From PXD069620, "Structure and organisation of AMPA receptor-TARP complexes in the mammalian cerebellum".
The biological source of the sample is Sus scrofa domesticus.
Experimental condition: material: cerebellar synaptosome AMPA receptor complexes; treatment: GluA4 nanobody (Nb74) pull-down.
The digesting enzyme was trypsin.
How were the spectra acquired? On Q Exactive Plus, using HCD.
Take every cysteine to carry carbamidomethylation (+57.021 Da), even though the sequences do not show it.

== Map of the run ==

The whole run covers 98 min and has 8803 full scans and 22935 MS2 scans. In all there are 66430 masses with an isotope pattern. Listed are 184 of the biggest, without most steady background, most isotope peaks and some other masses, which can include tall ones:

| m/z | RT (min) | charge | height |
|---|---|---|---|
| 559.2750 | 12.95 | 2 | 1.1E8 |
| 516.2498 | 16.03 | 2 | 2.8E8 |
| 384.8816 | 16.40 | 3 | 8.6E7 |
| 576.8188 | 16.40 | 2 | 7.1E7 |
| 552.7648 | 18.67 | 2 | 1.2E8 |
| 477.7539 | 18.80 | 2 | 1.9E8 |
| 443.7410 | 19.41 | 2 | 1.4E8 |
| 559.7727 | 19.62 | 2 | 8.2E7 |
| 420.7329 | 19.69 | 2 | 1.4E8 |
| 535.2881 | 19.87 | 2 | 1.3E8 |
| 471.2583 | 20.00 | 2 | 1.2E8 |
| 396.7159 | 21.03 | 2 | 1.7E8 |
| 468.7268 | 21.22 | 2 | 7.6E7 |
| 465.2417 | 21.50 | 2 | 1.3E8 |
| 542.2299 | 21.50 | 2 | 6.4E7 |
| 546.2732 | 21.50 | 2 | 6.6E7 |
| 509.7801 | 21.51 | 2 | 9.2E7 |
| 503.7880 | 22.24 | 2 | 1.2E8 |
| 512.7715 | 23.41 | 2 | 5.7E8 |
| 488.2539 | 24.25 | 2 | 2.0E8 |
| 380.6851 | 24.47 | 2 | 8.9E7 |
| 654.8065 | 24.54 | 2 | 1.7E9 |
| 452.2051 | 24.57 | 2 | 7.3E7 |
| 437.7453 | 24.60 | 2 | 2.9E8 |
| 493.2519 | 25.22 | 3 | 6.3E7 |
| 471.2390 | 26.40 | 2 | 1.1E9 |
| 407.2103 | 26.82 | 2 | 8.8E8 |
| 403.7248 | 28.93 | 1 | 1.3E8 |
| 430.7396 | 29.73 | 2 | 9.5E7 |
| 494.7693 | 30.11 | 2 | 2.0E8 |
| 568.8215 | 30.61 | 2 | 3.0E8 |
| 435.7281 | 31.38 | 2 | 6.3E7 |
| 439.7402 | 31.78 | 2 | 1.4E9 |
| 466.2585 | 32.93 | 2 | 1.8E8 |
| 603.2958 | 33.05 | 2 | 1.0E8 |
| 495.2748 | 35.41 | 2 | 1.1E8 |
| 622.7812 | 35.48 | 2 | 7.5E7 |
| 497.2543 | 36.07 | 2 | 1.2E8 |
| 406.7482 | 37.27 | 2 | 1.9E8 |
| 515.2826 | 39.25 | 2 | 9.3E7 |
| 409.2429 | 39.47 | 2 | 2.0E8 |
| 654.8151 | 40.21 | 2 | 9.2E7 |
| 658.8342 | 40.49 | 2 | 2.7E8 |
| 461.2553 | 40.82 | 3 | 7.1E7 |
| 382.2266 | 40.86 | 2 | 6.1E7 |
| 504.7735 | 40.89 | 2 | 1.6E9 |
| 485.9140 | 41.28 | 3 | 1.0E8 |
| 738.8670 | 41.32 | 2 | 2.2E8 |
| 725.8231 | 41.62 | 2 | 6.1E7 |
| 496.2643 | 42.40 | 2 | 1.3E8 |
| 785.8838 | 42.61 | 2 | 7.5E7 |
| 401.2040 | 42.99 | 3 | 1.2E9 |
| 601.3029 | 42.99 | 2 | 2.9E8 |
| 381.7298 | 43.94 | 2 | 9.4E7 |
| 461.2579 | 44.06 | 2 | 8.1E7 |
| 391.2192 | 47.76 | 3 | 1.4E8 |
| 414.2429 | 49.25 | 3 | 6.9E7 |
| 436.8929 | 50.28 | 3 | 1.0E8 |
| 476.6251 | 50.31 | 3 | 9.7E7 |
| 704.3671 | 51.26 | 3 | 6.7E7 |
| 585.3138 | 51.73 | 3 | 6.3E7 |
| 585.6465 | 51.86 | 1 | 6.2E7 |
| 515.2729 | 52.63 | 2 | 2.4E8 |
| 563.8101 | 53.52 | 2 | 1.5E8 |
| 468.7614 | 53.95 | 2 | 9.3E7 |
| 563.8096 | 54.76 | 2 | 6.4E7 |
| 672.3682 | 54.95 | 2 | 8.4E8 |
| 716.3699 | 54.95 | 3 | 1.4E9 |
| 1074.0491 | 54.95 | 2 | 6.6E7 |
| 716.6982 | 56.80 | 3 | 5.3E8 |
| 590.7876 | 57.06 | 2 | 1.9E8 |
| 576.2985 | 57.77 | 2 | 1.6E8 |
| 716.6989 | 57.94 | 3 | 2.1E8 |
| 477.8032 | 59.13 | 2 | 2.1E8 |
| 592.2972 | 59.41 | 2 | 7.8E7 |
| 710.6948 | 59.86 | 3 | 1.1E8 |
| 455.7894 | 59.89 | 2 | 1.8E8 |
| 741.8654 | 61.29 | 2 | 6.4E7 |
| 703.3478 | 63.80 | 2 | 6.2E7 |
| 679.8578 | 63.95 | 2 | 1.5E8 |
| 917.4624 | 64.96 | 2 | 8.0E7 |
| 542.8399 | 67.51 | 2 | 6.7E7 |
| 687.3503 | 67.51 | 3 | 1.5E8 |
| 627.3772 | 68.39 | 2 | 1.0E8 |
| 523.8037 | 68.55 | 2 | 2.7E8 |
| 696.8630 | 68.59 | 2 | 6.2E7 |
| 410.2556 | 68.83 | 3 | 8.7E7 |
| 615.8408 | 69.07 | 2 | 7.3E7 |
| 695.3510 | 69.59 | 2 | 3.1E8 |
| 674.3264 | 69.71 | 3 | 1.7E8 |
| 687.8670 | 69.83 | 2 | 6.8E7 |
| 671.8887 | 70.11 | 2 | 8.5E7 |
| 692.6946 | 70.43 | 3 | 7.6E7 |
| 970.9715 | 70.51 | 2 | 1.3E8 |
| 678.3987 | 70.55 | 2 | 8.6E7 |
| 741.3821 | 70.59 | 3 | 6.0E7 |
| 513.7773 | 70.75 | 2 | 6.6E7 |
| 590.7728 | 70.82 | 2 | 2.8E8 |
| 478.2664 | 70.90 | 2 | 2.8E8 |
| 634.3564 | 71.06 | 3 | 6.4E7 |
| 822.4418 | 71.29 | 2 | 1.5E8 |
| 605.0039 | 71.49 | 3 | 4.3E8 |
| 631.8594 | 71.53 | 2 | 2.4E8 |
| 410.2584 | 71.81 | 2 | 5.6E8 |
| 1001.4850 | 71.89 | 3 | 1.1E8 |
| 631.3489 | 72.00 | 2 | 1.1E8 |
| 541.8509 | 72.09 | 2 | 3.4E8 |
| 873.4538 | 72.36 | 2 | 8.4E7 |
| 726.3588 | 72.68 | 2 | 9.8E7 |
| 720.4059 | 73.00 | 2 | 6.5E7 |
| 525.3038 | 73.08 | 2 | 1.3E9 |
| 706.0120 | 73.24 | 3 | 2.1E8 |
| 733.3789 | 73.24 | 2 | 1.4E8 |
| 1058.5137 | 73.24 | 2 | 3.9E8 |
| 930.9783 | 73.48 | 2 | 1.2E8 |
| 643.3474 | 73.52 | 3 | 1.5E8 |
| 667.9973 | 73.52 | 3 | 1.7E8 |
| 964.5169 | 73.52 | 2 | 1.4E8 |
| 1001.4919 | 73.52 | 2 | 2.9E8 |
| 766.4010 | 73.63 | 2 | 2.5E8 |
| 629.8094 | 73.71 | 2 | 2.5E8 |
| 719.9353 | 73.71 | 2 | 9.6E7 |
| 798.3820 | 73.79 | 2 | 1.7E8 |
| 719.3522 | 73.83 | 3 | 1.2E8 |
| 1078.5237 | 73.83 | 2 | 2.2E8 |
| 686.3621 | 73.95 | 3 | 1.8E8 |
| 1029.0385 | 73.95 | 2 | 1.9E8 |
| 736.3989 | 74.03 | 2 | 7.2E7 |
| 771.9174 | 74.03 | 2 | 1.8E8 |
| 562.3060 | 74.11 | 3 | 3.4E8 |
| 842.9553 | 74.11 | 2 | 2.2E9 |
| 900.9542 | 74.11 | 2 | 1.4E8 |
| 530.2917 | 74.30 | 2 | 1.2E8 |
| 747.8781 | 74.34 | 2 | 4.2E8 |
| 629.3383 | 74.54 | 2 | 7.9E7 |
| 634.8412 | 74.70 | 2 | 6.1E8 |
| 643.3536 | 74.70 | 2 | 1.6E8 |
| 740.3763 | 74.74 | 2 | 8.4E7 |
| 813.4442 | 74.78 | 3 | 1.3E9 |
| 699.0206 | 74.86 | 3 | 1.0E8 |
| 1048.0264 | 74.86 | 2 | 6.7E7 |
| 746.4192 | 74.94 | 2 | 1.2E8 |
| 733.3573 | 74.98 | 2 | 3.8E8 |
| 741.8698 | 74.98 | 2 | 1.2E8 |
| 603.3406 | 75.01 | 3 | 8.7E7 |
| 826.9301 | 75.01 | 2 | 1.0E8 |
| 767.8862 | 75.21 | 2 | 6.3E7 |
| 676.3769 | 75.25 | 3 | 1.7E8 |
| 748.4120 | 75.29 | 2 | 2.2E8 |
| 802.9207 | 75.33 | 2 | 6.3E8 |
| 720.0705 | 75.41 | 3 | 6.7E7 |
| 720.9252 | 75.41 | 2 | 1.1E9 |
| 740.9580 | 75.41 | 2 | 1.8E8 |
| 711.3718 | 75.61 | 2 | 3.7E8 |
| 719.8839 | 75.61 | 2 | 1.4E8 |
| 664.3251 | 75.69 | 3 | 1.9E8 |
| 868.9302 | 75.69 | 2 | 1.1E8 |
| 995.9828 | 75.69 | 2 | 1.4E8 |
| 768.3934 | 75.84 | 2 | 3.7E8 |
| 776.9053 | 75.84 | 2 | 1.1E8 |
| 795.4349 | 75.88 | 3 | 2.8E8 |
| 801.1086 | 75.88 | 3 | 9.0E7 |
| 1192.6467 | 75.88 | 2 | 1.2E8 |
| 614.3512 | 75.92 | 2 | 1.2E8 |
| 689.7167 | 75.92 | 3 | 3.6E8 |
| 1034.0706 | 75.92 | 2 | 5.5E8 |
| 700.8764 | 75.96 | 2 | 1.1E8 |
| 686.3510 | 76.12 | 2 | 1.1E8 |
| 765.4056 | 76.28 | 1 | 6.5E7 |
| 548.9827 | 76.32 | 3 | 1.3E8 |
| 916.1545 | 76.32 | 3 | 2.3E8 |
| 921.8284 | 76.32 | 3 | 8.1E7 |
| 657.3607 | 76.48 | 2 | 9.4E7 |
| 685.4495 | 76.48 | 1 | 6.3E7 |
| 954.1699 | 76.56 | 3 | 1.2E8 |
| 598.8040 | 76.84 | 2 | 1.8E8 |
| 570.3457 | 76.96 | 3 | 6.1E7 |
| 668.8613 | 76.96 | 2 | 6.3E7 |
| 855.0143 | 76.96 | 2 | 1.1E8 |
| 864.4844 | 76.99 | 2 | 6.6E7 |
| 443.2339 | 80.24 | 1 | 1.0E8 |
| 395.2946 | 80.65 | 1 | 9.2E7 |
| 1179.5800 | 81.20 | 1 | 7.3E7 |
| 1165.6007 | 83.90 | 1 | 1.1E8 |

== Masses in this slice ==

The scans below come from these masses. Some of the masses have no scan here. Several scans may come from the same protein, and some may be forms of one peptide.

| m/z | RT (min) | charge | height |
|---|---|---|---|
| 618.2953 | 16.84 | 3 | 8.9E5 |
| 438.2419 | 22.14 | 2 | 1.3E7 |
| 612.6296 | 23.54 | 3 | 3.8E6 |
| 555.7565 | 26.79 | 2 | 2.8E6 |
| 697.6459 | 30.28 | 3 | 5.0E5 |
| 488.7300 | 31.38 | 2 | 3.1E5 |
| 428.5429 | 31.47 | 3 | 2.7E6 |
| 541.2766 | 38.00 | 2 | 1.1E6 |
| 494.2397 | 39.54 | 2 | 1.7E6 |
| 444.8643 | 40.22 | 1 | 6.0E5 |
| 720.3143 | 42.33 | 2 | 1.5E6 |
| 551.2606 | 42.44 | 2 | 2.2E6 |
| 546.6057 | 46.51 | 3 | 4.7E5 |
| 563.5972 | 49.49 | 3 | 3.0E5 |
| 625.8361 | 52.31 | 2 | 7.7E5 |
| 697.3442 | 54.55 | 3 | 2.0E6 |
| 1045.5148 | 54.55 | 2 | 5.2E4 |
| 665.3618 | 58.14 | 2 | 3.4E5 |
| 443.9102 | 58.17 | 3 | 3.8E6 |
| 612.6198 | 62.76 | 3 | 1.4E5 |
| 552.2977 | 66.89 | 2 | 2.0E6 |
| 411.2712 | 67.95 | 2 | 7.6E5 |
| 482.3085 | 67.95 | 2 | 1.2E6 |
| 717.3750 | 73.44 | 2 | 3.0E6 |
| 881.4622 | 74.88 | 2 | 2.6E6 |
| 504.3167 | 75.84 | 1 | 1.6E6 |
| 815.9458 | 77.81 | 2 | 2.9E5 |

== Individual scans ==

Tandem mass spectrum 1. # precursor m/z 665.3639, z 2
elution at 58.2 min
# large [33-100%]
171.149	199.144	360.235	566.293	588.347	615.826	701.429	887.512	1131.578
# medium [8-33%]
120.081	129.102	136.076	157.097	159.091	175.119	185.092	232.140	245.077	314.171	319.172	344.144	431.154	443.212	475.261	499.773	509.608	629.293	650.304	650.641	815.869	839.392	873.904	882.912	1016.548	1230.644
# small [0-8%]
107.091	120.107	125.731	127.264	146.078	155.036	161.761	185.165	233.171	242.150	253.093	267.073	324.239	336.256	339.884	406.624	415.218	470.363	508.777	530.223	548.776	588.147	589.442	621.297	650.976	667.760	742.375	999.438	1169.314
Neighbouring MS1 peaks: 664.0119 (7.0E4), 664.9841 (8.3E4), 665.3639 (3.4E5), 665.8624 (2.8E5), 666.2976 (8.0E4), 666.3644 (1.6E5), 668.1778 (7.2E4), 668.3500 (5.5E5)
Explained peaks: 175.119 -> y1, 232.140 -> y2, 360.235 -> y3, 475.261 -> y4, 588.347 -> y5, 701.429 -> y6, 887.512 -> y7, 1016.548 -> y8, 508.777 -> y8 2+, 1131.578 -> y9, 566.293 -> y9 2+, 1230.644 -> y10, 615.826 -> y10 2+, 199.144 -> b2, 314.171 -> b3, 443.212 -> b4, 629.293 -> b5, 742.375 -> b6, 499.773 -> y8-H2O 2+, 171.149 -> a2, 415.218 -> a4, 245.077 -> int. DE, 344.144 -> int. VDE, 431.154 -> int. DEW, 530.223 -> int. VDEW, 159.091 -> immonium W
Top hit: VVDEWLLDKGR (99%)
Protein: Neurexin-1 (NRXN1, A0A4X1W6V9)

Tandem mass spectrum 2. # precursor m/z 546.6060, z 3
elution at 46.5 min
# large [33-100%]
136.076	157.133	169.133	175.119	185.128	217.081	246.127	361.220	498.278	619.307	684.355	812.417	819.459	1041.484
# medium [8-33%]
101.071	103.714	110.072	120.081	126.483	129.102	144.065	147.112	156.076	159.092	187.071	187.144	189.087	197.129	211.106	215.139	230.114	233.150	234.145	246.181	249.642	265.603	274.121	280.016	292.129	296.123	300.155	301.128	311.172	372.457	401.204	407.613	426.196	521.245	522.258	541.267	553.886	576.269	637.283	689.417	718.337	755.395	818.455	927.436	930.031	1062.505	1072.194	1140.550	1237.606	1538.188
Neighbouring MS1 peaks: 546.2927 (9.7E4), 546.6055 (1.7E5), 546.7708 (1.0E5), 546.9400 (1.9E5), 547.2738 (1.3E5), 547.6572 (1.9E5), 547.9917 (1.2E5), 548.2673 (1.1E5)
Explained peaks: 175.119 -> y1, 361.220 -> y3, 498.278 -> y4, 249.642 -> y4 2+, 684.355 -> y5, 755.395 -> y6, 812.417 -> y7, 927.436 -> y8, 1041.484 -> y9, 521.245 -> y9 2+, 1237.606 -> y11, 619.307 -> y11 2+, 185.128 -> b2, 300.155 -> b3, 401.204 -> b4, 718.337 -> y13-H2O 2+, 157.133 -> a2, 169.133 -> int. PV-CO, 187.071 -> int. AD, 189.087 -> int. DT-CO, 197.129 -> int. PV, 217.081 -> int. DT, 311.172 -> int. PVN, 426.196 -> int. PVND, 110.072 -> immonium H, 159.092 -> immonium W
Top hit: LADTPVNDGAWHSVR (99%)
Protein: Neurexin-1 (NRXN1, A0A4X1W6V9)

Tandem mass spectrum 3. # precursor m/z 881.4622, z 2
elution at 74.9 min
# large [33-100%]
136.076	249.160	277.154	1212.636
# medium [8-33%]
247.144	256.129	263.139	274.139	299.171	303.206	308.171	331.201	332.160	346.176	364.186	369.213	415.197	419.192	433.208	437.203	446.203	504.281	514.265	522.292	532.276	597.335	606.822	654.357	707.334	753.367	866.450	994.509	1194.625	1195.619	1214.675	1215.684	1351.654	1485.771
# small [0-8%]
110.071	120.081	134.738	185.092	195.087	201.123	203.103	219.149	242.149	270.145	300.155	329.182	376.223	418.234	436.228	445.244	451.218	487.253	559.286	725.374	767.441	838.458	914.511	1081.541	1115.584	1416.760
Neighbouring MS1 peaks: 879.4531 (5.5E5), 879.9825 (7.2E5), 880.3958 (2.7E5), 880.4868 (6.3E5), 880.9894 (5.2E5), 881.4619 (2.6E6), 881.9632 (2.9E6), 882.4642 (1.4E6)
Explained peaks: 597.335 -> y5, 654.357 -> y6, 767.441 -> y7, 914.511 -> y8, 1115.584 -> y10, 1212.636 -> y11, 606.822 -> y11 2+, 1485.771 -> y14, 277.154 -> b2, 364.186 -> b3, 451.218 -> b4, 201.123 -> y2-H2O, 329.182 -> y3-H2O, 1194.625 -> y11-H2O, 1195.619 -> y11-NH3, 346.176 -> b3-H2O, 433.208 -> b4-H2O, 532.276 -> b5-H2O, 249.160 -> a2, 185.092 -> int. PS, 195.087 -> int. GH, 242.149 -> int. LQ, 256.129 -> int. SSV-H2O, 274.139 -> int. SSV, 308.171 -> int. IGH, 436.228 -> int. GHLQ, 446.203 -> int. PSNF, 559.286 -> int. PSNFI, 110.071 -> immonium H, 120.081 -> immonium F, 136.076 -> immonium Y
Top hit: YLSSVPSNFIGHLQSL (99%)
Protein: Neurexin-1 (NRXN1, A0A4X1W6V9)

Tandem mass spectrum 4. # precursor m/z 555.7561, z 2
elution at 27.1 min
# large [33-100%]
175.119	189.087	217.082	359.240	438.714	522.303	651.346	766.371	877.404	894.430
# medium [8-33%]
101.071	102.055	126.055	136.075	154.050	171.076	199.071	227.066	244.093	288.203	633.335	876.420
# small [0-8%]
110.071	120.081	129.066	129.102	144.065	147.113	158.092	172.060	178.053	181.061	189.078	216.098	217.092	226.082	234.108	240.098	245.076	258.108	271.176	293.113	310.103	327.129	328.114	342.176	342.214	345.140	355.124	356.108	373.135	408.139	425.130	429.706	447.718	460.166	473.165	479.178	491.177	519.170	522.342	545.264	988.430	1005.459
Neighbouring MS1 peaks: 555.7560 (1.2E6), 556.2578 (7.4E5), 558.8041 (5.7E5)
Explained peaks: 175.119 -> y1, 288.203 -> y2, 359.240 -> y3, 522.303 -> y4, 651.346 -> y5, 766.371 -> y6, 894.430 -> y7, 447.718 -> y7 2+, 217.082 -> b2, 345.140 -> b3, 460.166 -> b4, 158.092 -> y1-NH3, 271.176 -> y2-NH3, 342.214 -> y3-NH3, 633.335 -> y5-H2O, 876.420 -> y7-H2O, 877.404 -> y7-NH3, 438.714 -> y7-H2O 2+, 1005.459 -> y8-H2O, 199.071 -> b2-H2O, 327.129 -> b3-H2O, 328.114 -> b3-NH3, 189.087 -> a2, 216.098 -> int. QD-CO, 227.066 -> int. DE-H2O, 240.098 -> int. EQ-H2O, 244.093 -> int. QD, 245.076 -> int. DE, 258.108 -> int. EQ, 293.113 -> int. EY, 355.124 -> int. EQD-H2O, 373.135 -> int. EQD, 408.139 -> int. DEY, 479.178 -> int. DEYA, 101.071 -> immonium Q, 102.055 -> immonium E, 136.075 -> immonium Y
Top hit: SEQDEYALR (99%)
Protein: Trifunctional enzyme subunit beta, mitochondrial (HADHB, A0A8D1Q0S6)

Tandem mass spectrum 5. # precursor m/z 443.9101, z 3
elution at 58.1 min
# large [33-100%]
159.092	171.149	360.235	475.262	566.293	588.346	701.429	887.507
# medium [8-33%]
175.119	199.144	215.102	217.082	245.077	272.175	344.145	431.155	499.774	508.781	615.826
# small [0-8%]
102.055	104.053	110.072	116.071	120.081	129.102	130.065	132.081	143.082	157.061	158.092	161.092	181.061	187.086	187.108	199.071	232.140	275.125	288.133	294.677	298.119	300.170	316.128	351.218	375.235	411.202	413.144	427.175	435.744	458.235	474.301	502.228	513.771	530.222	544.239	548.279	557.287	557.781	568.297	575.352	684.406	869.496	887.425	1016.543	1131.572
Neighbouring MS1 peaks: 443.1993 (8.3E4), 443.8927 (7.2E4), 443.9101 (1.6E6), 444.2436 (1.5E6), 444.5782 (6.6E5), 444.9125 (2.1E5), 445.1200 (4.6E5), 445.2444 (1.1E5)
The same neutral mass as scan 1, at another charge and at about the same time. Shared peaks include scan 1's y5, y6, y7, y8, y8 2+, y9, y9 2+ and y10 2+.
Explained peaks: 175.119 -> y1, 232.140 -> y2, 360.235 -> y3, 475.262 -> y4, 588.346 -> y5, 294.677 -> y5 2+, 701.429 -> y6, 351.218 -> y6 2+, 887.507 -> y7, 1016.543 -> y8, 508.781 -> y8 2+, 1131.572 -> y9, 566.293 -> y9 2+, 615.826 -> y10 2+, 199.144 -> b2, 158.092 -> y1-NH3, 458.235 -> y4-NH3, 684.406 -> y6-NH3, 869.496 -> y7-H2O, 435.744 -> y7-NH3 2+, 499.774 -> y8-H2O 2+, 557.287 -> y9-H2O 2+, 557.781 -> y9-NH3 2+, 171.149 -> a2, 187.108 -> int. VD-CO, 215.102 -> int. VD, 217.082 -> int. DE-CO, 245.077 -> int. DE, 272.175 -> int. WL-CO, 288.133 -> int. EW-CO, 298.119 -> int. EW-H2O, 300.170 -> int. WL, 316.128 -> int. EW, 344.145 -> int. VDE, 413.144 -> int. DEW-H2O, 431.155 -> int. DEW, 530.222 -> int. VDEW, 544.239 -> int. DEWL, 102.055 -> immonium E, 159.092 -> immonium W
Top hit: VVDEWLLDKGR (99%)
Protein: Neurexin-1 (NRXN1, A0A4X1W6V9)

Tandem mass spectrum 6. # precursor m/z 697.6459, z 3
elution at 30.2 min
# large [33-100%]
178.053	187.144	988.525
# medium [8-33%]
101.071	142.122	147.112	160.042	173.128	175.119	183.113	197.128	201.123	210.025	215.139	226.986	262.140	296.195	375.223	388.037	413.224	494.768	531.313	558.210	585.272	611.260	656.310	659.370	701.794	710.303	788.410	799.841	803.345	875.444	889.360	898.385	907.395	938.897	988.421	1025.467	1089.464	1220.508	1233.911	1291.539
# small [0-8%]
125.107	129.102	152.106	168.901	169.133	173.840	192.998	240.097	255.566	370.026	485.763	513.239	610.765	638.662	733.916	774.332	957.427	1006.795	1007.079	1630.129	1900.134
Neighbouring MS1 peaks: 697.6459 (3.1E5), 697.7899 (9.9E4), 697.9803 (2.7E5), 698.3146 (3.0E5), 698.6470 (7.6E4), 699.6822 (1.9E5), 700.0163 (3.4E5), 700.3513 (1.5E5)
Explained peaks: 175.119 -> y1, 413.224 -> y3, 585.272 -> y5, 656.310 -> y6, 803.345 -> y7, 988.421 -> y9, 1089.464 -> y10, 1220.508 -> y11, 610.765 -> y11 2+, 1291.539 -> y12, 710.303 -> y13 2+, 774.332 -> y14 2+, 889.360 -> y16 2+, 938.897 -> y17 2+, 215.139 -> b2, 1025.467 -> y10-CH4SO, 701.794 -> y13-NH3 2+, 197.128 -> b2-H2O, 296.195 -> b3-H2O, 187.144 -> a2, 101.071 -> immonium Q
Top hit: LTVDDQQAMTGQM(+15.99)AGDHTR (99%)
Protein: Neurexin-1 (NRXN1, A0A4X1W6V9)

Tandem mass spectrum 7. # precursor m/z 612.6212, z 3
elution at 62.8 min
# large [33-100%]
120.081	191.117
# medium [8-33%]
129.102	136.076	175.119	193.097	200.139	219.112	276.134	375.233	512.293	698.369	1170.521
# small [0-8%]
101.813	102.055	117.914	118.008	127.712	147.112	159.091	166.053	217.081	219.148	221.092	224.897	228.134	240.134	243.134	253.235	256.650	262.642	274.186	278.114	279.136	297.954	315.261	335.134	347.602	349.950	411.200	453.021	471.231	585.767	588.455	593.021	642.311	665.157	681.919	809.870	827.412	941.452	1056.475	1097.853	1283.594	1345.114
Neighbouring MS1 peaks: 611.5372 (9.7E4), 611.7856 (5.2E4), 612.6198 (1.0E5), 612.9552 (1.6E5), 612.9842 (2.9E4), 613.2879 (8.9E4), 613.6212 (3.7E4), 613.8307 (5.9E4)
Explained peaks: 175.119 -> y1, 274.186 -> y2, 375.233 -> y3, 512.293 -> y4, 256.650 -> y4 2+, 698.369 -> y5, 827.412 -> y6, 941.452 -> y7, 471.231 -> y7 2+, 1056.475 -> y8, 1170.521 -> y9, 585.767 -> y9 2+, 1283.594 -> y10, 642.311 -> y10 2+, 219.112 -> b2, 276.134 -> b3, 191.117 -> a2, 193.097 -> int. GY-CO, 200.139 -> int. NL-CO, 221.092 -> int. GY, 228.134 -> int. NL, 278.114 -> int. YN, 335.134 -> int. GYN, 102.055 -> immonium E, 120.081 -> immonium F, 136.076 -> immonium Y, 159.091 -> immonium W
Top hit: FAGYNLNDNEWHTVR (99%)
Protein: Neurexin-1 (NRXN1, A0A4X1W6V9)

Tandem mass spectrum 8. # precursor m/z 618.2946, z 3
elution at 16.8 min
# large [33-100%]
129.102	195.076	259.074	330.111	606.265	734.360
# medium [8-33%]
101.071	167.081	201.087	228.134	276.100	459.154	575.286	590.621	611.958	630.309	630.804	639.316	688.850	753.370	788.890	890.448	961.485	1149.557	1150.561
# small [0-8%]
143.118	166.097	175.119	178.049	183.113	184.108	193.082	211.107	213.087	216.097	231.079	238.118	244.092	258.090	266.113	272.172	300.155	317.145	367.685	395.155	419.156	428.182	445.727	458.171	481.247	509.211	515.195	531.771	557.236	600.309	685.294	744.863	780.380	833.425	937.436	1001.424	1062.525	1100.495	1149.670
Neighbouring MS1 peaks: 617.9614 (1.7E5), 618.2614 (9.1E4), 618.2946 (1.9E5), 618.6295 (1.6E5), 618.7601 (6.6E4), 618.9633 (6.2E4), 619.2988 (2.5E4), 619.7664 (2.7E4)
Explained peaks: 175.119 -> y1, 509.211 -> y4, 606.265 -> y5, 734.360 -> y6, 367.685 -> y6 2+, 833.425 -> y7, 890.448 -> y8, 445.727 -> y8 2+, 961.485 -> y9, 481.247 -> y9 2+, 1062.525 -> y10, 531.771 -> y10 2+, 1149.557 -> y11, 575.286 -> y11 2+, 639.316 -> y12 2+, 688.850 -> y13 2+, 753.370 -> y14 2+, 788.890 -> y15 2+, 276.100 -> b2, 630.309 -> y12-H2O 2+, 630.804 -> y12-NH3 2+, 744.863 -> y14-NH3 2+, 780.380 -> y15-NH3 2+, 258.090 -> b2-H2O, 259.074 -> b2-NH3, 330.111 -> b3-NH3, 458.171 -> b4-H2O, 459.154 -> b4-NH3, 557.236 -> b5-H2O, 685.294 -> b6-H2O, 1001.424 -> b10-H2O, 1100.495 -> b11-H2O, 101.071 -> a1, 611.958 -> precursor-H2O 3+, 201.087 -> int. AE, 216.097 -> int. QS, 228.134 -> int. VQ, 300.155 -> int. AEV, 317.145 -> int. QST, 1150.561 -> y11 iso1
Top hit: QM(+15.99)AEVQSTAGVKPSCSR as its M+1 isotope (99%)
Protein: Neurexin-1 (NRXN1, A0A4X1W6V9)

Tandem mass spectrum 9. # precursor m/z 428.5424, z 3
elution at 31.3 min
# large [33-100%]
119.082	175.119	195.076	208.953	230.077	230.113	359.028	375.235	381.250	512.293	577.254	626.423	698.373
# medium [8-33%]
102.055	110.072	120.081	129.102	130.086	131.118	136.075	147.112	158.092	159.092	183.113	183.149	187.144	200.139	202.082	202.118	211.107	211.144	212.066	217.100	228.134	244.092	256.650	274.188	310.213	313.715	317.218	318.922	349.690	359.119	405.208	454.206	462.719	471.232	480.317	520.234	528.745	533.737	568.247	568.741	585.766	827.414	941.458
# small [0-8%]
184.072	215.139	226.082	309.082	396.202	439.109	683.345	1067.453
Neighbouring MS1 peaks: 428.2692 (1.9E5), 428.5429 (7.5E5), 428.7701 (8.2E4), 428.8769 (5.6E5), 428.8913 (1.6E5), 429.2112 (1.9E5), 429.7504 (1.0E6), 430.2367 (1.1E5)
Compared with scan 7, this peptide measures about 552.24 Da lighter. Recurring here: scan 7's y3, y4, y4 2+, y5, y6, y7, y7 2+ and y9 2+.
Explained peaks: 175.119 -> y1, 274.188 -> y2, 375.235 -> y3, 512.293 -> y4, 256.650 -> y4 2+, 698.373 -> y5, 349.690 -> y5 2+, 827.414 -> y6, 941.458 -> y7, 471.232 -> y7 2+, 528.745 -> y8 2+, 585.766 -> y9 2+, 228.134 -> b2, 158.092 -> y1-NH3, 405.208 -> y6-H2O 2+, 462.719 -> y7-NH3 2+, 520.234 -> y8-NH3 2+, 577.254 -> y9-NH3 2+, 211.107 -> b2-NH3, 200.139 -> a2, 202.082 -> int. ND-CO, 226.082 -> int. NE-H2O, 230.077 -> int. ND, 244.092 -> int. NE, 359.119 -> int. DNE, 102.055 -> immonium E, 110.072 -> immonium H, 159.092 -> immonium W
Top hit: LNDNEWHTVR (99%)
Protein: Neurexin-1 (NRXN1, A0A4X1W6V9)

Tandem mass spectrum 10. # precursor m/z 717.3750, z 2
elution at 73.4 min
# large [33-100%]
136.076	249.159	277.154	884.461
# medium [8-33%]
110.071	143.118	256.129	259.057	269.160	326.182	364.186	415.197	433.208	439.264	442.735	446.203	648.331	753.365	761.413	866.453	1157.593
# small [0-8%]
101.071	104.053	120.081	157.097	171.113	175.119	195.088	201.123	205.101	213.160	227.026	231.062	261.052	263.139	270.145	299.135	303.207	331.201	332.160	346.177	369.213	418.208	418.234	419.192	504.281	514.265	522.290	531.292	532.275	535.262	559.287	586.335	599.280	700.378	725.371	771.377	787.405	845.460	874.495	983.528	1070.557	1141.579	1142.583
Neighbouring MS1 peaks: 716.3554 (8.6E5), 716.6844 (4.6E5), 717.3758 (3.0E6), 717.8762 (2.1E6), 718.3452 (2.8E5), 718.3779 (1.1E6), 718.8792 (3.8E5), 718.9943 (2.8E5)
Against scan 3, the neutral mass is about 328.17 Da lighter. Shared peaks include that scan's b2 and b3. Shifted by that mass: that scan's y5 to 269.160 (y2 here), y6 to 326.182 (y3 here), y7 to 439.264 (y4 here), y8 to 586.335 (y5 here), y10 to 787.405 (y7 here).
Explained peaks: 269.160 -> y2, 326.182 -> y3, 439.264 -> y4, 586.335 -> y5, 700.378 -> y6, 787.405 -> y7, 884.461 -> y8, 442.735 -> y8 2+, 983.528 -> y9, 1070.557 -> y10, 1157.593 -> y11, 277.154 -> b2, 364.186 -> b3, 866.453 -> y8-H2O, 346.177 -> b3-H2O, 433.208 -> b4-H2O, 532.275 -> b5-H2O, 249.159 -> a2, 143.118 -> int. IG-CO, 171.113 -> int. IG, 195.088 -> int. GH, 201.123 -> int. LS, 299.135 -> int. PSN, 446.203 -> int. PSNF, 559.287 -> int. PSNFI, 110.071 -> immonium H, 120.081 -> immonium F, 136.076 -> immonium Y
Top hit: YLSSVPSNFIGHL (99%)
Protein: Neurexin-1 (NRXN1, A0A4X1W6V9)

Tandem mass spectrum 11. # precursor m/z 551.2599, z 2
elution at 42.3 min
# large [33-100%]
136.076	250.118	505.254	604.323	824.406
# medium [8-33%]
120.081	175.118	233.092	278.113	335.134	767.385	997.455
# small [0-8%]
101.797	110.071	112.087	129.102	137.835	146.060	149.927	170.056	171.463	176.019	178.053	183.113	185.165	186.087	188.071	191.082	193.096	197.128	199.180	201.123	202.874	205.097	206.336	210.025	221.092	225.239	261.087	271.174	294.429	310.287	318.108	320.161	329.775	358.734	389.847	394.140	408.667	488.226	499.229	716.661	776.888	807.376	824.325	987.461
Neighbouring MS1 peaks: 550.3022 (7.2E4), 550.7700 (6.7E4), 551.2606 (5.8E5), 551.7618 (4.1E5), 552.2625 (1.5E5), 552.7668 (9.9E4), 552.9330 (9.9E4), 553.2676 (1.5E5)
Explained peaks: 175.118 -> y1, 505.254 -> y4, 604.323 -> y5, 767.385 -> y6, 824.406 -> y7, 987.461 -> y8, 278.113 -> b2, 335.134 -> b3, 271.174 -> y2-NH3, 488.226 -> y4-NH3, 807.376 -> y7-NH3, 261.087 -> b2-NH3, 318.108 -> b3-NH3, 250.118 -> a2, 193.096 -> int. YG-CO, 221.092 -> int. YG, 320.161 -> int. GYV, 112.087 -> immonium R-NH3, 136.076 -> immonium Y
Top hit: NYGYVGCIR (99%)
Protein: Neurexin-1 (NRXN1, A0A4X1W6V9)

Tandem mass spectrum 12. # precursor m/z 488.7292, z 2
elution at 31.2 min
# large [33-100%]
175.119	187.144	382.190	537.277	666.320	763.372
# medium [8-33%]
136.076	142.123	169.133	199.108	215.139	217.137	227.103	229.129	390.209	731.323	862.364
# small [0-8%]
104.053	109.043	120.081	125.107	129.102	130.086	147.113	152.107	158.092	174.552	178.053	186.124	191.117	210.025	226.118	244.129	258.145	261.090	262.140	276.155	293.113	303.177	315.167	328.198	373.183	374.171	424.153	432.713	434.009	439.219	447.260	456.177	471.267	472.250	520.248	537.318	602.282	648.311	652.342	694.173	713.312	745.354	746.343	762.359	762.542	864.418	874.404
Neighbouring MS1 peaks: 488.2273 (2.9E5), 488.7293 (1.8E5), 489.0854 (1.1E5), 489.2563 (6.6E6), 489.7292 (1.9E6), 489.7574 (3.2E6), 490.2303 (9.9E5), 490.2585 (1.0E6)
Explained peaks: 175.119 -> y1, 303.177 -> y2, 390.209 -> y3, 537.277 -> y4, 666.320 -> y5, 158.092 -> y1-NH3, 373.183 -> y3-NH3, 520.248 -> y4-NH3, 648.311 -> y5-H2O, 120.081 -> immonium F, 136.076 -> immonium Y
Top hit: FYEFSQR (95%)
Protein: CYFIP related Rac1 interactor B (CYRIB, A0A8D0MLW8)

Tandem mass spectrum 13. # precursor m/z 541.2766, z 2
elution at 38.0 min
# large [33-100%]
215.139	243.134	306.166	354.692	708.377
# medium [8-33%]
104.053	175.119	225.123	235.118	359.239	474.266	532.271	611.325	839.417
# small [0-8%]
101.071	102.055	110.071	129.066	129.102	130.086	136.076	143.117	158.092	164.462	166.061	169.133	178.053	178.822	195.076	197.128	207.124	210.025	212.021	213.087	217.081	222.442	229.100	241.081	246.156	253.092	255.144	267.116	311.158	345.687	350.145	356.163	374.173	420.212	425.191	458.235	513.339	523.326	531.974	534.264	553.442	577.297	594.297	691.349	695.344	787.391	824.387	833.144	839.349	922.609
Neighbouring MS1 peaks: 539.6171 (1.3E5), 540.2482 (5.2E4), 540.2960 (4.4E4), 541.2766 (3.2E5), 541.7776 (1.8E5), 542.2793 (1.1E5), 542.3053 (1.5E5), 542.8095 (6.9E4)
Explained peaks: 175.119 -> y1, 246.156 -> y2, 359.239 -> y3, 474.266 -> y4, 611.325 -> y5, 306.166 -> y5 2+, 708.377 -> y6, 354.692 -> y6 2+, 839.417 -> y7, 420.212 -> y7 2+, 243.134 -> b2, 374.173 -> b3, 158.092 -> y1-NH3, 594.297 -> y5-NH3, 691.349 -> y6-NH3, 345.687 -> y6-H2O 2+, 225.123 -> b2-H2O, 356.163 -> b3-H2O, 102.055 -> a1, 215.139 -> a2, 532.271 -> precursor-H2O 2+, 207.124 -> int. PH-CO, 229.100 -> int. MP, 235.118 -> int. PH, 253.092 -> int. HD, 350.145 -> int. PHD, 534.264 -> int. PHDLA, 104.053 -> immonium M, 110.071 -> immonium H
Top hit: ELMPHDLAR (99%)
Protein: Trifunctional enzyme subunit beta, mitochondrial (HADHB, A0A8D1Q0S6)

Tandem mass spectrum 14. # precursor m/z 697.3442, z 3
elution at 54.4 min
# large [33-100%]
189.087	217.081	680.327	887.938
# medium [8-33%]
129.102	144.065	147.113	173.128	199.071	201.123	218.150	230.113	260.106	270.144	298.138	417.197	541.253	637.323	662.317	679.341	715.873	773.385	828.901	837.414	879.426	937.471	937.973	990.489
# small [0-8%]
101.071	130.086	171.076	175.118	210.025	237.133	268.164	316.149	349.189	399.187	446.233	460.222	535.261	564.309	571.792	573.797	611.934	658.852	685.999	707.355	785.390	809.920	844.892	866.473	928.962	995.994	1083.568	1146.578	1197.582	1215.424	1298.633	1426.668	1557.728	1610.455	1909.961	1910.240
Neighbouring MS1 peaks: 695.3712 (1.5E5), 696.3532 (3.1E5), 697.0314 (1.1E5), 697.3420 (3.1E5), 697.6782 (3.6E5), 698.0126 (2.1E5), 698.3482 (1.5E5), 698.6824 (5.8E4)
Explained peaks: 147.113 -> y1, 218.150 -> y2, 349.189 -> y3, 990.489 -> y9, 573.797 -> y10 2+, 658.852 -> y12 2+, 715.873 -> y13 2+, 773.385 -> y14 2+, 837.414 -> y15 2+, 887.938 -> y16 2+, 937.471 -> y17 2+, 217.081 -> b2, 316.149 -> b3, 417.197 -> b4, 1197.582 -> b11, 129.102 -> y1-H2O, 130.086 -> y1-NH3, 201.123 -> y2-NH3, 460.222 -> y4-NH3, 707.355 -> y13-NH3 2+, 828.901 -> y15-NH3 2+, 879.426 -> y16-NH3 2+, 928.962 -> y17-NH3 2+, 199.071 -> b2-H2O, 298.138 -> b3-H2O, 399.187 -> b4-H2O, 189.087 -> a2, 230.113 -> int. TQ, 260.106 -> int. QM, 101.071 -> immonium Q, 937.973 -> y17 2+ iso1
Top hit: DTVTQDNGIRPSSLEQMAK (99%)
Protein: Trifunctional enzyme subunit beta, mitochondrial (HADHB, A0A8D1Q0S6)

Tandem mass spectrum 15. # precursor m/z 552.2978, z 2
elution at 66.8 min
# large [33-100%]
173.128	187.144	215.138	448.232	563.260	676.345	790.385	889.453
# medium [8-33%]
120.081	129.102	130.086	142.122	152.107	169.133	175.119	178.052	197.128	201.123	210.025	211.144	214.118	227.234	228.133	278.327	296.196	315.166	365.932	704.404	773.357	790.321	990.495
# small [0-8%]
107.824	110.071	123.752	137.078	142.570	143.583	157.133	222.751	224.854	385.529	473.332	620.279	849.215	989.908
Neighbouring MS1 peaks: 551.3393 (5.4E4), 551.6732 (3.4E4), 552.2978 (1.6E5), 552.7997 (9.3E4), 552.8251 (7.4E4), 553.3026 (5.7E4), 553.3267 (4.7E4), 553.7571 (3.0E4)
Explained peaks: 175.119 -> y1, 448.232 -> y3, 563.260 -> y4, 676.345 -> y5, 790.385 -> y6, 889.453 -> y7, 990.495 -> y8, 215.138 -> b2, 773.357 -> y6-NH3, 197.128 -> b2-H2O, 296.196 -> b3-H2O, 187.144 -> a2, 173.128 -> int. TV-CO, 201.123 -> int. TV, 214.118 -> int. VN, 228.133 -> int. NL, 315.166 -> int. TVN
Top hit: LTVNLDCLR (50%); else LTVNLDCIR (50%)
Leucine and isoleucine cannot be told apart here.
Protein: Neurexin-1 (NRXN1, A0A4X1W6V9)

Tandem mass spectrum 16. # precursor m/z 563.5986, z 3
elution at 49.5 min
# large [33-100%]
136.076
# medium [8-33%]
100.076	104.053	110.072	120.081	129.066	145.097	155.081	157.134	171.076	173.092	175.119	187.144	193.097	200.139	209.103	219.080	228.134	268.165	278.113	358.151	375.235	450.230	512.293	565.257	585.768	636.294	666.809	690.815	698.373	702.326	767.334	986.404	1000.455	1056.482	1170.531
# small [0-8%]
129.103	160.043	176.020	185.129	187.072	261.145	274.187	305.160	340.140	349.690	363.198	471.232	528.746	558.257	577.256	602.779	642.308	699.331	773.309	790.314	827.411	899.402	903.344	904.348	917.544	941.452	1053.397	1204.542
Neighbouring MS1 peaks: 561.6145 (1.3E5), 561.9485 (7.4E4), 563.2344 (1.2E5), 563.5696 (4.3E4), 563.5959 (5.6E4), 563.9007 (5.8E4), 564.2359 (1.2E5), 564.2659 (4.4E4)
Against scan 7, the neutral mass is about 147.07 Da lighter. Recurring here: scan 7's y5, y6, y7, y7 2+, y8, y9, y9 2+ and y10 2+. Moved by the same mass: that scan's b3 to 129.066 (b2 here).
Explained peaks: 175.119 -> y1, 274.187 -> y2, 375.235 -> y3, 512.293 -> y4, 698.373 -> y5, 349.690 -> y5 2+, 827.411 -> y6, 941.452 -> y7, 471.232 -> y7 2+, 1056.482 -> y8, 528.746 -> y8 2+, 1170.531 -> y9, 585.768 -> y9 2+, 642.308 -> y10 2+, 699.331 -> y11 2+, 129.066 -> b2, 577.256 -> y9-NH3 2+, 690.815 -> y11-NH3 2+, 110.072 -> immonium H, 136.076 -> immonium Y
Top hit: AGYNLNDNEWHTVR (99%)
Protein: Neurexin-1 (NRXN1, A0A4X1W6V9)

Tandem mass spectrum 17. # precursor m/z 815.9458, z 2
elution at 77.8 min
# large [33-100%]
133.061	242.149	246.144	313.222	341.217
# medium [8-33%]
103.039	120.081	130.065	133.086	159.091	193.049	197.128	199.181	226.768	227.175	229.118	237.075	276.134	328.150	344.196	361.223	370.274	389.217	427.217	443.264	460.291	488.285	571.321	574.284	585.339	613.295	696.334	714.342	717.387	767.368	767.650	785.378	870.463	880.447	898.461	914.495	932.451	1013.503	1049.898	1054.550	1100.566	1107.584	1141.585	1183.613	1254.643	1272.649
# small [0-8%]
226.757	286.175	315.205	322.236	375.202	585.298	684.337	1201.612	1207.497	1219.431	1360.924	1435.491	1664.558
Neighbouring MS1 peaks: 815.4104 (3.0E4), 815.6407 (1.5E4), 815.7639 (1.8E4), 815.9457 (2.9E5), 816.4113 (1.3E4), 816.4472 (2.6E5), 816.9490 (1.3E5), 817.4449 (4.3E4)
Explained peaks: 133.061 -> y1, 246.144 -> y2, 717.387 -> y6, 242.149 -> b3, 341.217 -> b4, 488.285 -> b5, 585.339 -> b6, 914.495 -> b9, 1100.566 -> b10, 1201.612 -> b11, 1272.649 -> b12, 229.118 -> y2-NH3, 1183.613 -> b11-H2O, 1254.643 -> b12-H2O, 313.222 -> a4, 460.291 -> a5, 199.181 -> int. LL-CO, 227.175 -> int. LL, 286.175 -> int. TAL, 328.150 -> int. PTE, 344.196 -> int. VFP, 427.217 -> int. PTEV, 613.295 -> int. PTEVW, 714.342 -> int. PTEVWT, 120.081 -> immonium F, 159.091 -> immonium W
Top hit: AGLVFPTEVWTALLN (99%)
Protein: Neurexin-1 (NRXN1, A0A4X1W6V9)

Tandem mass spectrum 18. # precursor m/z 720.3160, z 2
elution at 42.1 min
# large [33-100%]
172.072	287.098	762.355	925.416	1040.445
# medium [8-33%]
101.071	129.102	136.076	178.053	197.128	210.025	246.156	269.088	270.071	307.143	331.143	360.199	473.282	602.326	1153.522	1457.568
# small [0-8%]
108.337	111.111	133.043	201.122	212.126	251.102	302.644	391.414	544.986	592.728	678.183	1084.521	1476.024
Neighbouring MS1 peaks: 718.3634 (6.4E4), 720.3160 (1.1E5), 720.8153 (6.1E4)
Explained peaks: 246.156 -> y2, 360.199 -> y3, 473.282 -> y4, 602.326 -> y5, 762.355 -> y6, 925.416 -> y7, 1040.445 -> y8, 1153.522 -> y9, 172.072 -> b2, 287.098 -> b3, 269.088 -> b3-H2O, 270.071 -> b3-NH3, 133.043 -> immonium C(cam), 136.076 -> immonium Y
Top hit: NGDIDYCELNAR (99%)
Protein: Neurexin-1 (NRXN1, A0A4X1W6V9)

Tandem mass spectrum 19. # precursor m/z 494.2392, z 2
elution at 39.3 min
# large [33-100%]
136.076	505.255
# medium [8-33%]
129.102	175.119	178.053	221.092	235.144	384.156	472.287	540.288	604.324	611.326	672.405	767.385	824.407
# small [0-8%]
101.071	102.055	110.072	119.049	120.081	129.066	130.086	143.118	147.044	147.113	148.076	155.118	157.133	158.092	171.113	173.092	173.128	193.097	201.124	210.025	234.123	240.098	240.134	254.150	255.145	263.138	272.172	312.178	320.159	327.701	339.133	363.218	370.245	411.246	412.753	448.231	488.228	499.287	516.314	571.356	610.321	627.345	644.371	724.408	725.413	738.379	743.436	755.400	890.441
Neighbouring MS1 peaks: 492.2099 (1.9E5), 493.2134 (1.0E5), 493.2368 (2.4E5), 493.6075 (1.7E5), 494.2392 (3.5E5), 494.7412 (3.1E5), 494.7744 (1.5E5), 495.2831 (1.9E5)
Against scan 11, the neutral mass is about 114.04 Da lighter. The peaks in common include that scan's y1, y4, y5, y6 and y7. Moved by the same mass: that scan's b3 to 221.092 (b2 here).
Explained peaks: 175.119 -> y1, 448.231 -> y3, 505.255 -> y4, 604.324 -> y5, 767.385 -> y6, 824.407 -> y7, 221.092 -> b2, 384.156 -> b3, 158.092 -> y1-NH3, 488.228 -> y4-NH3, 193.097 -> a2, 235.144 -> int. YV-CO, 263.138 -> int. YV, 320.159 -> int. GYV, 136.076 -> immonium Y
Top hit: YGYVGCIR (99%)
Protein: Neurexin-1 (NRXN1, A0A4X1W6V9)

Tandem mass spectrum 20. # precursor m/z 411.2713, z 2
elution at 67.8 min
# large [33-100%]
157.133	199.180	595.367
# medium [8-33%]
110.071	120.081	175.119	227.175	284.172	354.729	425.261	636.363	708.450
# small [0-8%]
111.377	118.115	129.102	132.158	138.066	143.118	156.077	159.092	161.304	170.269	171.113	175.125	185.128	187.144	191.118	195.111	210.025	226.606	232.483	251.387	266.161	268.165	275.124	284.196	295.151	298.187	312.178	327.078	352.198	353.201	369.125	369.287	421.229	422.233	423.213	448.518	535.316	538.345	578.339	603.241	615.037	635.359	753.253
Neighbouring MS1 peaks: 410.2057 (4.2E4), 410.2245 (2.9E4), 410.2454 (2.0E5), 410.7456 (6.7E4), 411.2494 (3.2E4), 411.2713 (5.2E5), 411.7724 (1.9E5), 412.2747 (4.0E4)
Explained peaks: 175.119 -> y1, 312.178 -> y2, 425.261 -> y3, 538.345 -> y4, 595.367 -> y5, 298.187 -> y5 2+, 708.450 -> y6, 354.729 -> y6 2+, 227.175 -> b2, 284.196 -> b3, 295.151 -> y2-NH3, 578.339 -> y5-NH3, 199.180 -> a2, 143.118 -> int. LG-CO, 171.113 -> int. LG, 110.071 -> immonium H
Top hit: LLGLLHR (98%)
Protein: Trifunctional enzyme subunit beta, mitochondrial (HADHB, A0A8D1Q0S6)

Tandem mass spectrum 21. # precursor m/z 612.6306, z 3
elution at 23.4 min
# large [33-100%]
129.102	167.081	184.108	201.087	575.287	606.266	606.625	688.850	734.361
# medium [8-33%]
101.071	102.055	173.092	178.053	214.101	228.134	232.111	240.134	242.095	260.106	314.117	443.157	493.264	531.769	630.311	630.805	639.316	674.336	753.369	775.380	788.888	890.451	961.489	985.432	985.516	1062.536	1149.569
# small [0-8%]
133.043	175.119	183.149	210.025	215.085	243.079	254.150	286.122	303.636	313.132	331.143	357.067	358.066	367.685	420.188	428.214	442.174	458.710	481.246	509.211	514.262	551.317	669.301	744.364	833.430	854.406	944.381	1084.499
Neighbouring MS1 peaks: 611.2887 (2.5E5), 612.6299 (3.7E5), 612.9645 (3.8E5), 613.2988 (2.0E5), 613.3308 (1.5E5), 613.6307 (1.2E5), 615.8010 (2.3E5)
Explained peaks: 175.119 -> y1, 509.211 -> y4, 606.266 -> y5, 303.636 -> y5 2+, 734.361 -> y6, 367.685 -> y6 2+, 833.430 -> y7, 890.451 -> y8, 961.489 -> y9, 481.246 -> y9 2+, 1062.536 -> y10, 531.769 -> y10 2+, 1149.569 -> y11, 575.287 -> y11 2+, 639.316 -> y12 2+, 688.850 -> y13 2+, 753.369 -> y14 2+, 788.888 -> y15 2+, 854.406 -> y16 2+, 260.106 -> b2, 331.143 -> b3, 630.311 -> y12-H2O 2+, 630.805 -> y12-NH3 2+, 744.364 -> y14-H2O 2+, 242.095 -> b2-H2O, 243.079 -> b2-NH3, 313.132 -> b3-H2O, 314.117 -> b3-NH3, 442.174 -> b4-H2O, 443.157 -> b4-NH3, 669.301 -> b6-H2O, 985.432 -> b10-H2O, 1084.499 -> b11-H2O, 101.071 -> a1, 232.111 -> a2, 606.625 -> precursor-H2O 3+, 173.092 -> int. TA, 201.087 -> int. AE, 228.134 -> int. VQ, 428.214 -> int. AEVQ, 102.055 -> immonium E, 133.043 -> immonium C(cam)
Top hit: QMAEVQSTAGVKPSCSR (99%)
Protein: Neurexin-1 (NRXN1, A0A4X1W6V9)

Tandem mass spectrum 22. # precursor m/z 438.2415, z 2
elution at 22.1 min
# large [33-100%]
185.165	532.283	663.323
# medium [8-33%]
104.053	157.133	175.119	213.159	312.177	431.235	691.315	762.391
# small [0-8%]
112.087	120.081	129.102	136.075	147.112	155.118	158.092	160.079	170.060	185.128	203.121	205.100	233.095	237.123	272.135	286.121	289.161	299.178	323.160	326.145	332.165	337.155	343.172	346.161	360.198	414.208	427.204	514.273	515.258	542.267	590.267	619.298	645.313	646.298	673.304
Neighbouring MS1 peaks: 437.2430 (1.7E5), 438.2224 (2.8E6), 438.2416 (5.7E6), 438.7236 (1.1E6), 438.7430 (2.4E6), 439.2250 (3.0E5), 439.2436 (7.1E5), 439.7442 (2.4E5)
Explained peaks: 175.119 -> y1, 289.161 -> y2, 360.198 -> y3, 431.235 -> y4, 532.283 -> y5, 663.323 -> y6, 332.165 -> y6 2+, 762.391 -> y7, 213.159 -> b2, 158.092 -> y1-NH3, 272.135 -> y2-NH3, 343.172 -> y3-NH3, 414.208 -> y4-NH3, 514.273 -> y5-H2O, 515.258 -> y5-NH3, 645.313 -> y6-H2O, 646.298 -> y6-NH3, 323.160 -> y6-H2O 2+, 185.165 -> a2, 205.100 -> int. MT-CO, 233.095 -> int. MT, 104.053 -> immonium M, 112.087 -> immonium R-NH3
Top hit: LVMTAANR (99%)
Protein: Trifunctional enzyme subunit beta, mitochondrial (HADHB, A0A8D1Q0S6)

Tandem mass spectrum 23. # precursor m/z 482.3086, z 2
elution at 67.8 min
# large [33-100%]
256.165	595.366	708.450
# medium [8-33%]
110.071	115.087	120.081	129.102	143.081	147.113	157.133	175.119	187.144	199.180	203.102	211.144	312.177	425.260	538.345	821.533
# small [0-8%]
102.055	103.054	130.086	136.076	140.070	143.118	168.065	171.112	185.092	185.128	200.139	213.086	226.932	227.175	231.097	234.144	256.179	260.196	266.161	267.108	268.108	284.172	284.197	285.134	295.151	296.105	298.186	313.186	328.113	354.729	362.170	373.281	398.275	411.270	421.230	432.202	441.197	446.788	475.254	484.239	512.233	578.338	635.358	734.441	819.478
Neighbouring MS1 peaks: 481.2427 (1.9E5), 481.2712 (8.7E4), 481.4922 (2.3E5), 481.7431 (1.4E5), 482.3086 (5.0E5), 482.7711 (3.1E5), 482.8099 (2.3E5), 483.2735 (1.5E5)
Relative to scan 20, the neutral mass is about 142.07 Da heavier. The two peak together, so the shorter may have broken off the longer in the ion source. The peaks in common include that scan's y1, y2, y3, y4, y5, y5 2+, y6 and y6 2+.
Explained peaks: 175.119 -> y1, 312.177 -> y2, 425.260 -> y3, 538.345 -> y4, 595.366 -> y5, 298.186 -> y5 2+, 708.450 -> y6, 354.729 -> y6 2+, 821.533 -> y7, 411.270 -> y7 2+, 446.788 -> y8 2+, 143.081 -> b2, 256.165 -> b3, 295.151 -> y2-NH3, 578.338 -> y5-NH3, 115.087 -> a2, 143.118 -> int. LG-CO, 157.133 -> int. AL-CO, 171.112 -> int. LG, 185.128 -> int. AL, 199.180 -> int. LL-CO, 227.175 -> int. LL, 284.197 -> int. LLG, 110.071 -> immonium H
Top hit: AALLGLLHR (99%)
Protein: Trifunctional enzyme subunit beta, mitochondrial (HADHB, A0A8D1Q0S6)

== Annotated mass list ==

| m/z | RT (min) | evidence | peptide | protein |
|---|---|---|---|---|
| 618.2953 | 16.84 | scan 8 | QM(+15.99)AEVQSTAGVKPSCSR as its M+1 isotope | NRXN1 |
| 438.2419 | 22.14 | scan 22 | LVMTAANR | HADHB |
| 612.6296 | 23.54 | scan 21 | QMAEVQSTAGVKPSCSR | NRXN1 |
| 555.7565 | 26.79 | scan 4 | SEQDEYALR | HADHB |
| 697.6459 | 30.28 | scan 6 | LTVDDQQAMTGQM(+15.99)AGDHTR | NRXN1 |
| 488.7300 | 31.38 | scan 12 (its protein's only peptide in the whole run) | FYEFSQR | CYRIB (rests on one peptide) |
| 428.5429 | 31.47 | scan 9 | LNDNEWHTVR | NRXN1 |
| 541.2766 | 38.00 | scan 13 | ELMPHDLAR | HADHB |
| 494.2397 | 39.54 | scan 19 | YGYVGCIR | NRXN1 |
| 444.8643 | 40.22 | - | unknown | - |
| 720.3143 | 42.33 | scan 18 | NGDIDYCELNAR | NRXN1 |
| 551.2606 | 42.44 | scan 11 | NYGYVGCIR | NRXN1 |
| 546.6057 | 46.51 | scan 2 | LADTPVNDGAWHSVR | NRXN1 |
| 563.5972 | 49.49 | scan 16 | AGYNLNDNEWHTVR | NRXN1 |
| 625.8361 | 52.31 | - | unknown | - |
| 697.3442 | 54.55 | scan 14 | DTVTQDNGIRPSSLEQMAK | HADHB |
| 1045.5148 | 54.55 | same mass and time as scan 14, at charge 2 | DTVTQDNGIRPSSLEQMAK | HADHB |
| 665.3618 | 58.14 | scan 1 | VVDEWLLDKGR | NRXN1 |
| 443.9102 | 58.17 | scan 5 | VVDEWLLDKGR | NRXN1 |
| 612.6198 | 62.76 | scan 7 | FAGYNLNDNEWHTVR | NRXN1 |
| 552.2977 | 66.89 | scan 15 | LTVNLDCLR (I or L uncertain) | NRXN1 |
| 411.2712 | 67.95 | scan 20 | LLGLLHR | HADHB |
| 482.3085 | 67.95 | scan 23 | AALLGLLHR | HADHB |
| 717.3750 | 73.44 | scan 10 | YLSSVPSNFIGHL | NRXN1 |
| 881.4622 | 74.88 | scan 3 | YLSSVPSNFIGHLQSL | NRXN1 |
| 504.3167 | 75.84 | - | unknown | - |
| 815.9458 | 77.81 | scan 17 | AGLVFPTEVWTALLN | NRXN1 |

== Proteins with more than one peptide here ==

- Scans 1, 2, 3, 5, 6, 7, 8, 9, 10, 11, 15, 16, 17, 18, 19 and 21: 14 peptides of Neurexin-1 (NRXN1, A0A4X1W6V9). These scans cover residues 104-118, 623-645, 658-674, 778-786, 799-813, 823-841, 857-872, 885-896 and 1261-1271 of its 1507 residues.
- Scans 4, 13, 14, 20, 22 and 23: 6 peptides of Trifunctional enzyme subunit beta, mitochondrial (HADHB, A0A8D1Q0S6). These scans cover residues 57-74, 223-231, 257-275 and 421-428 of its 458 residues.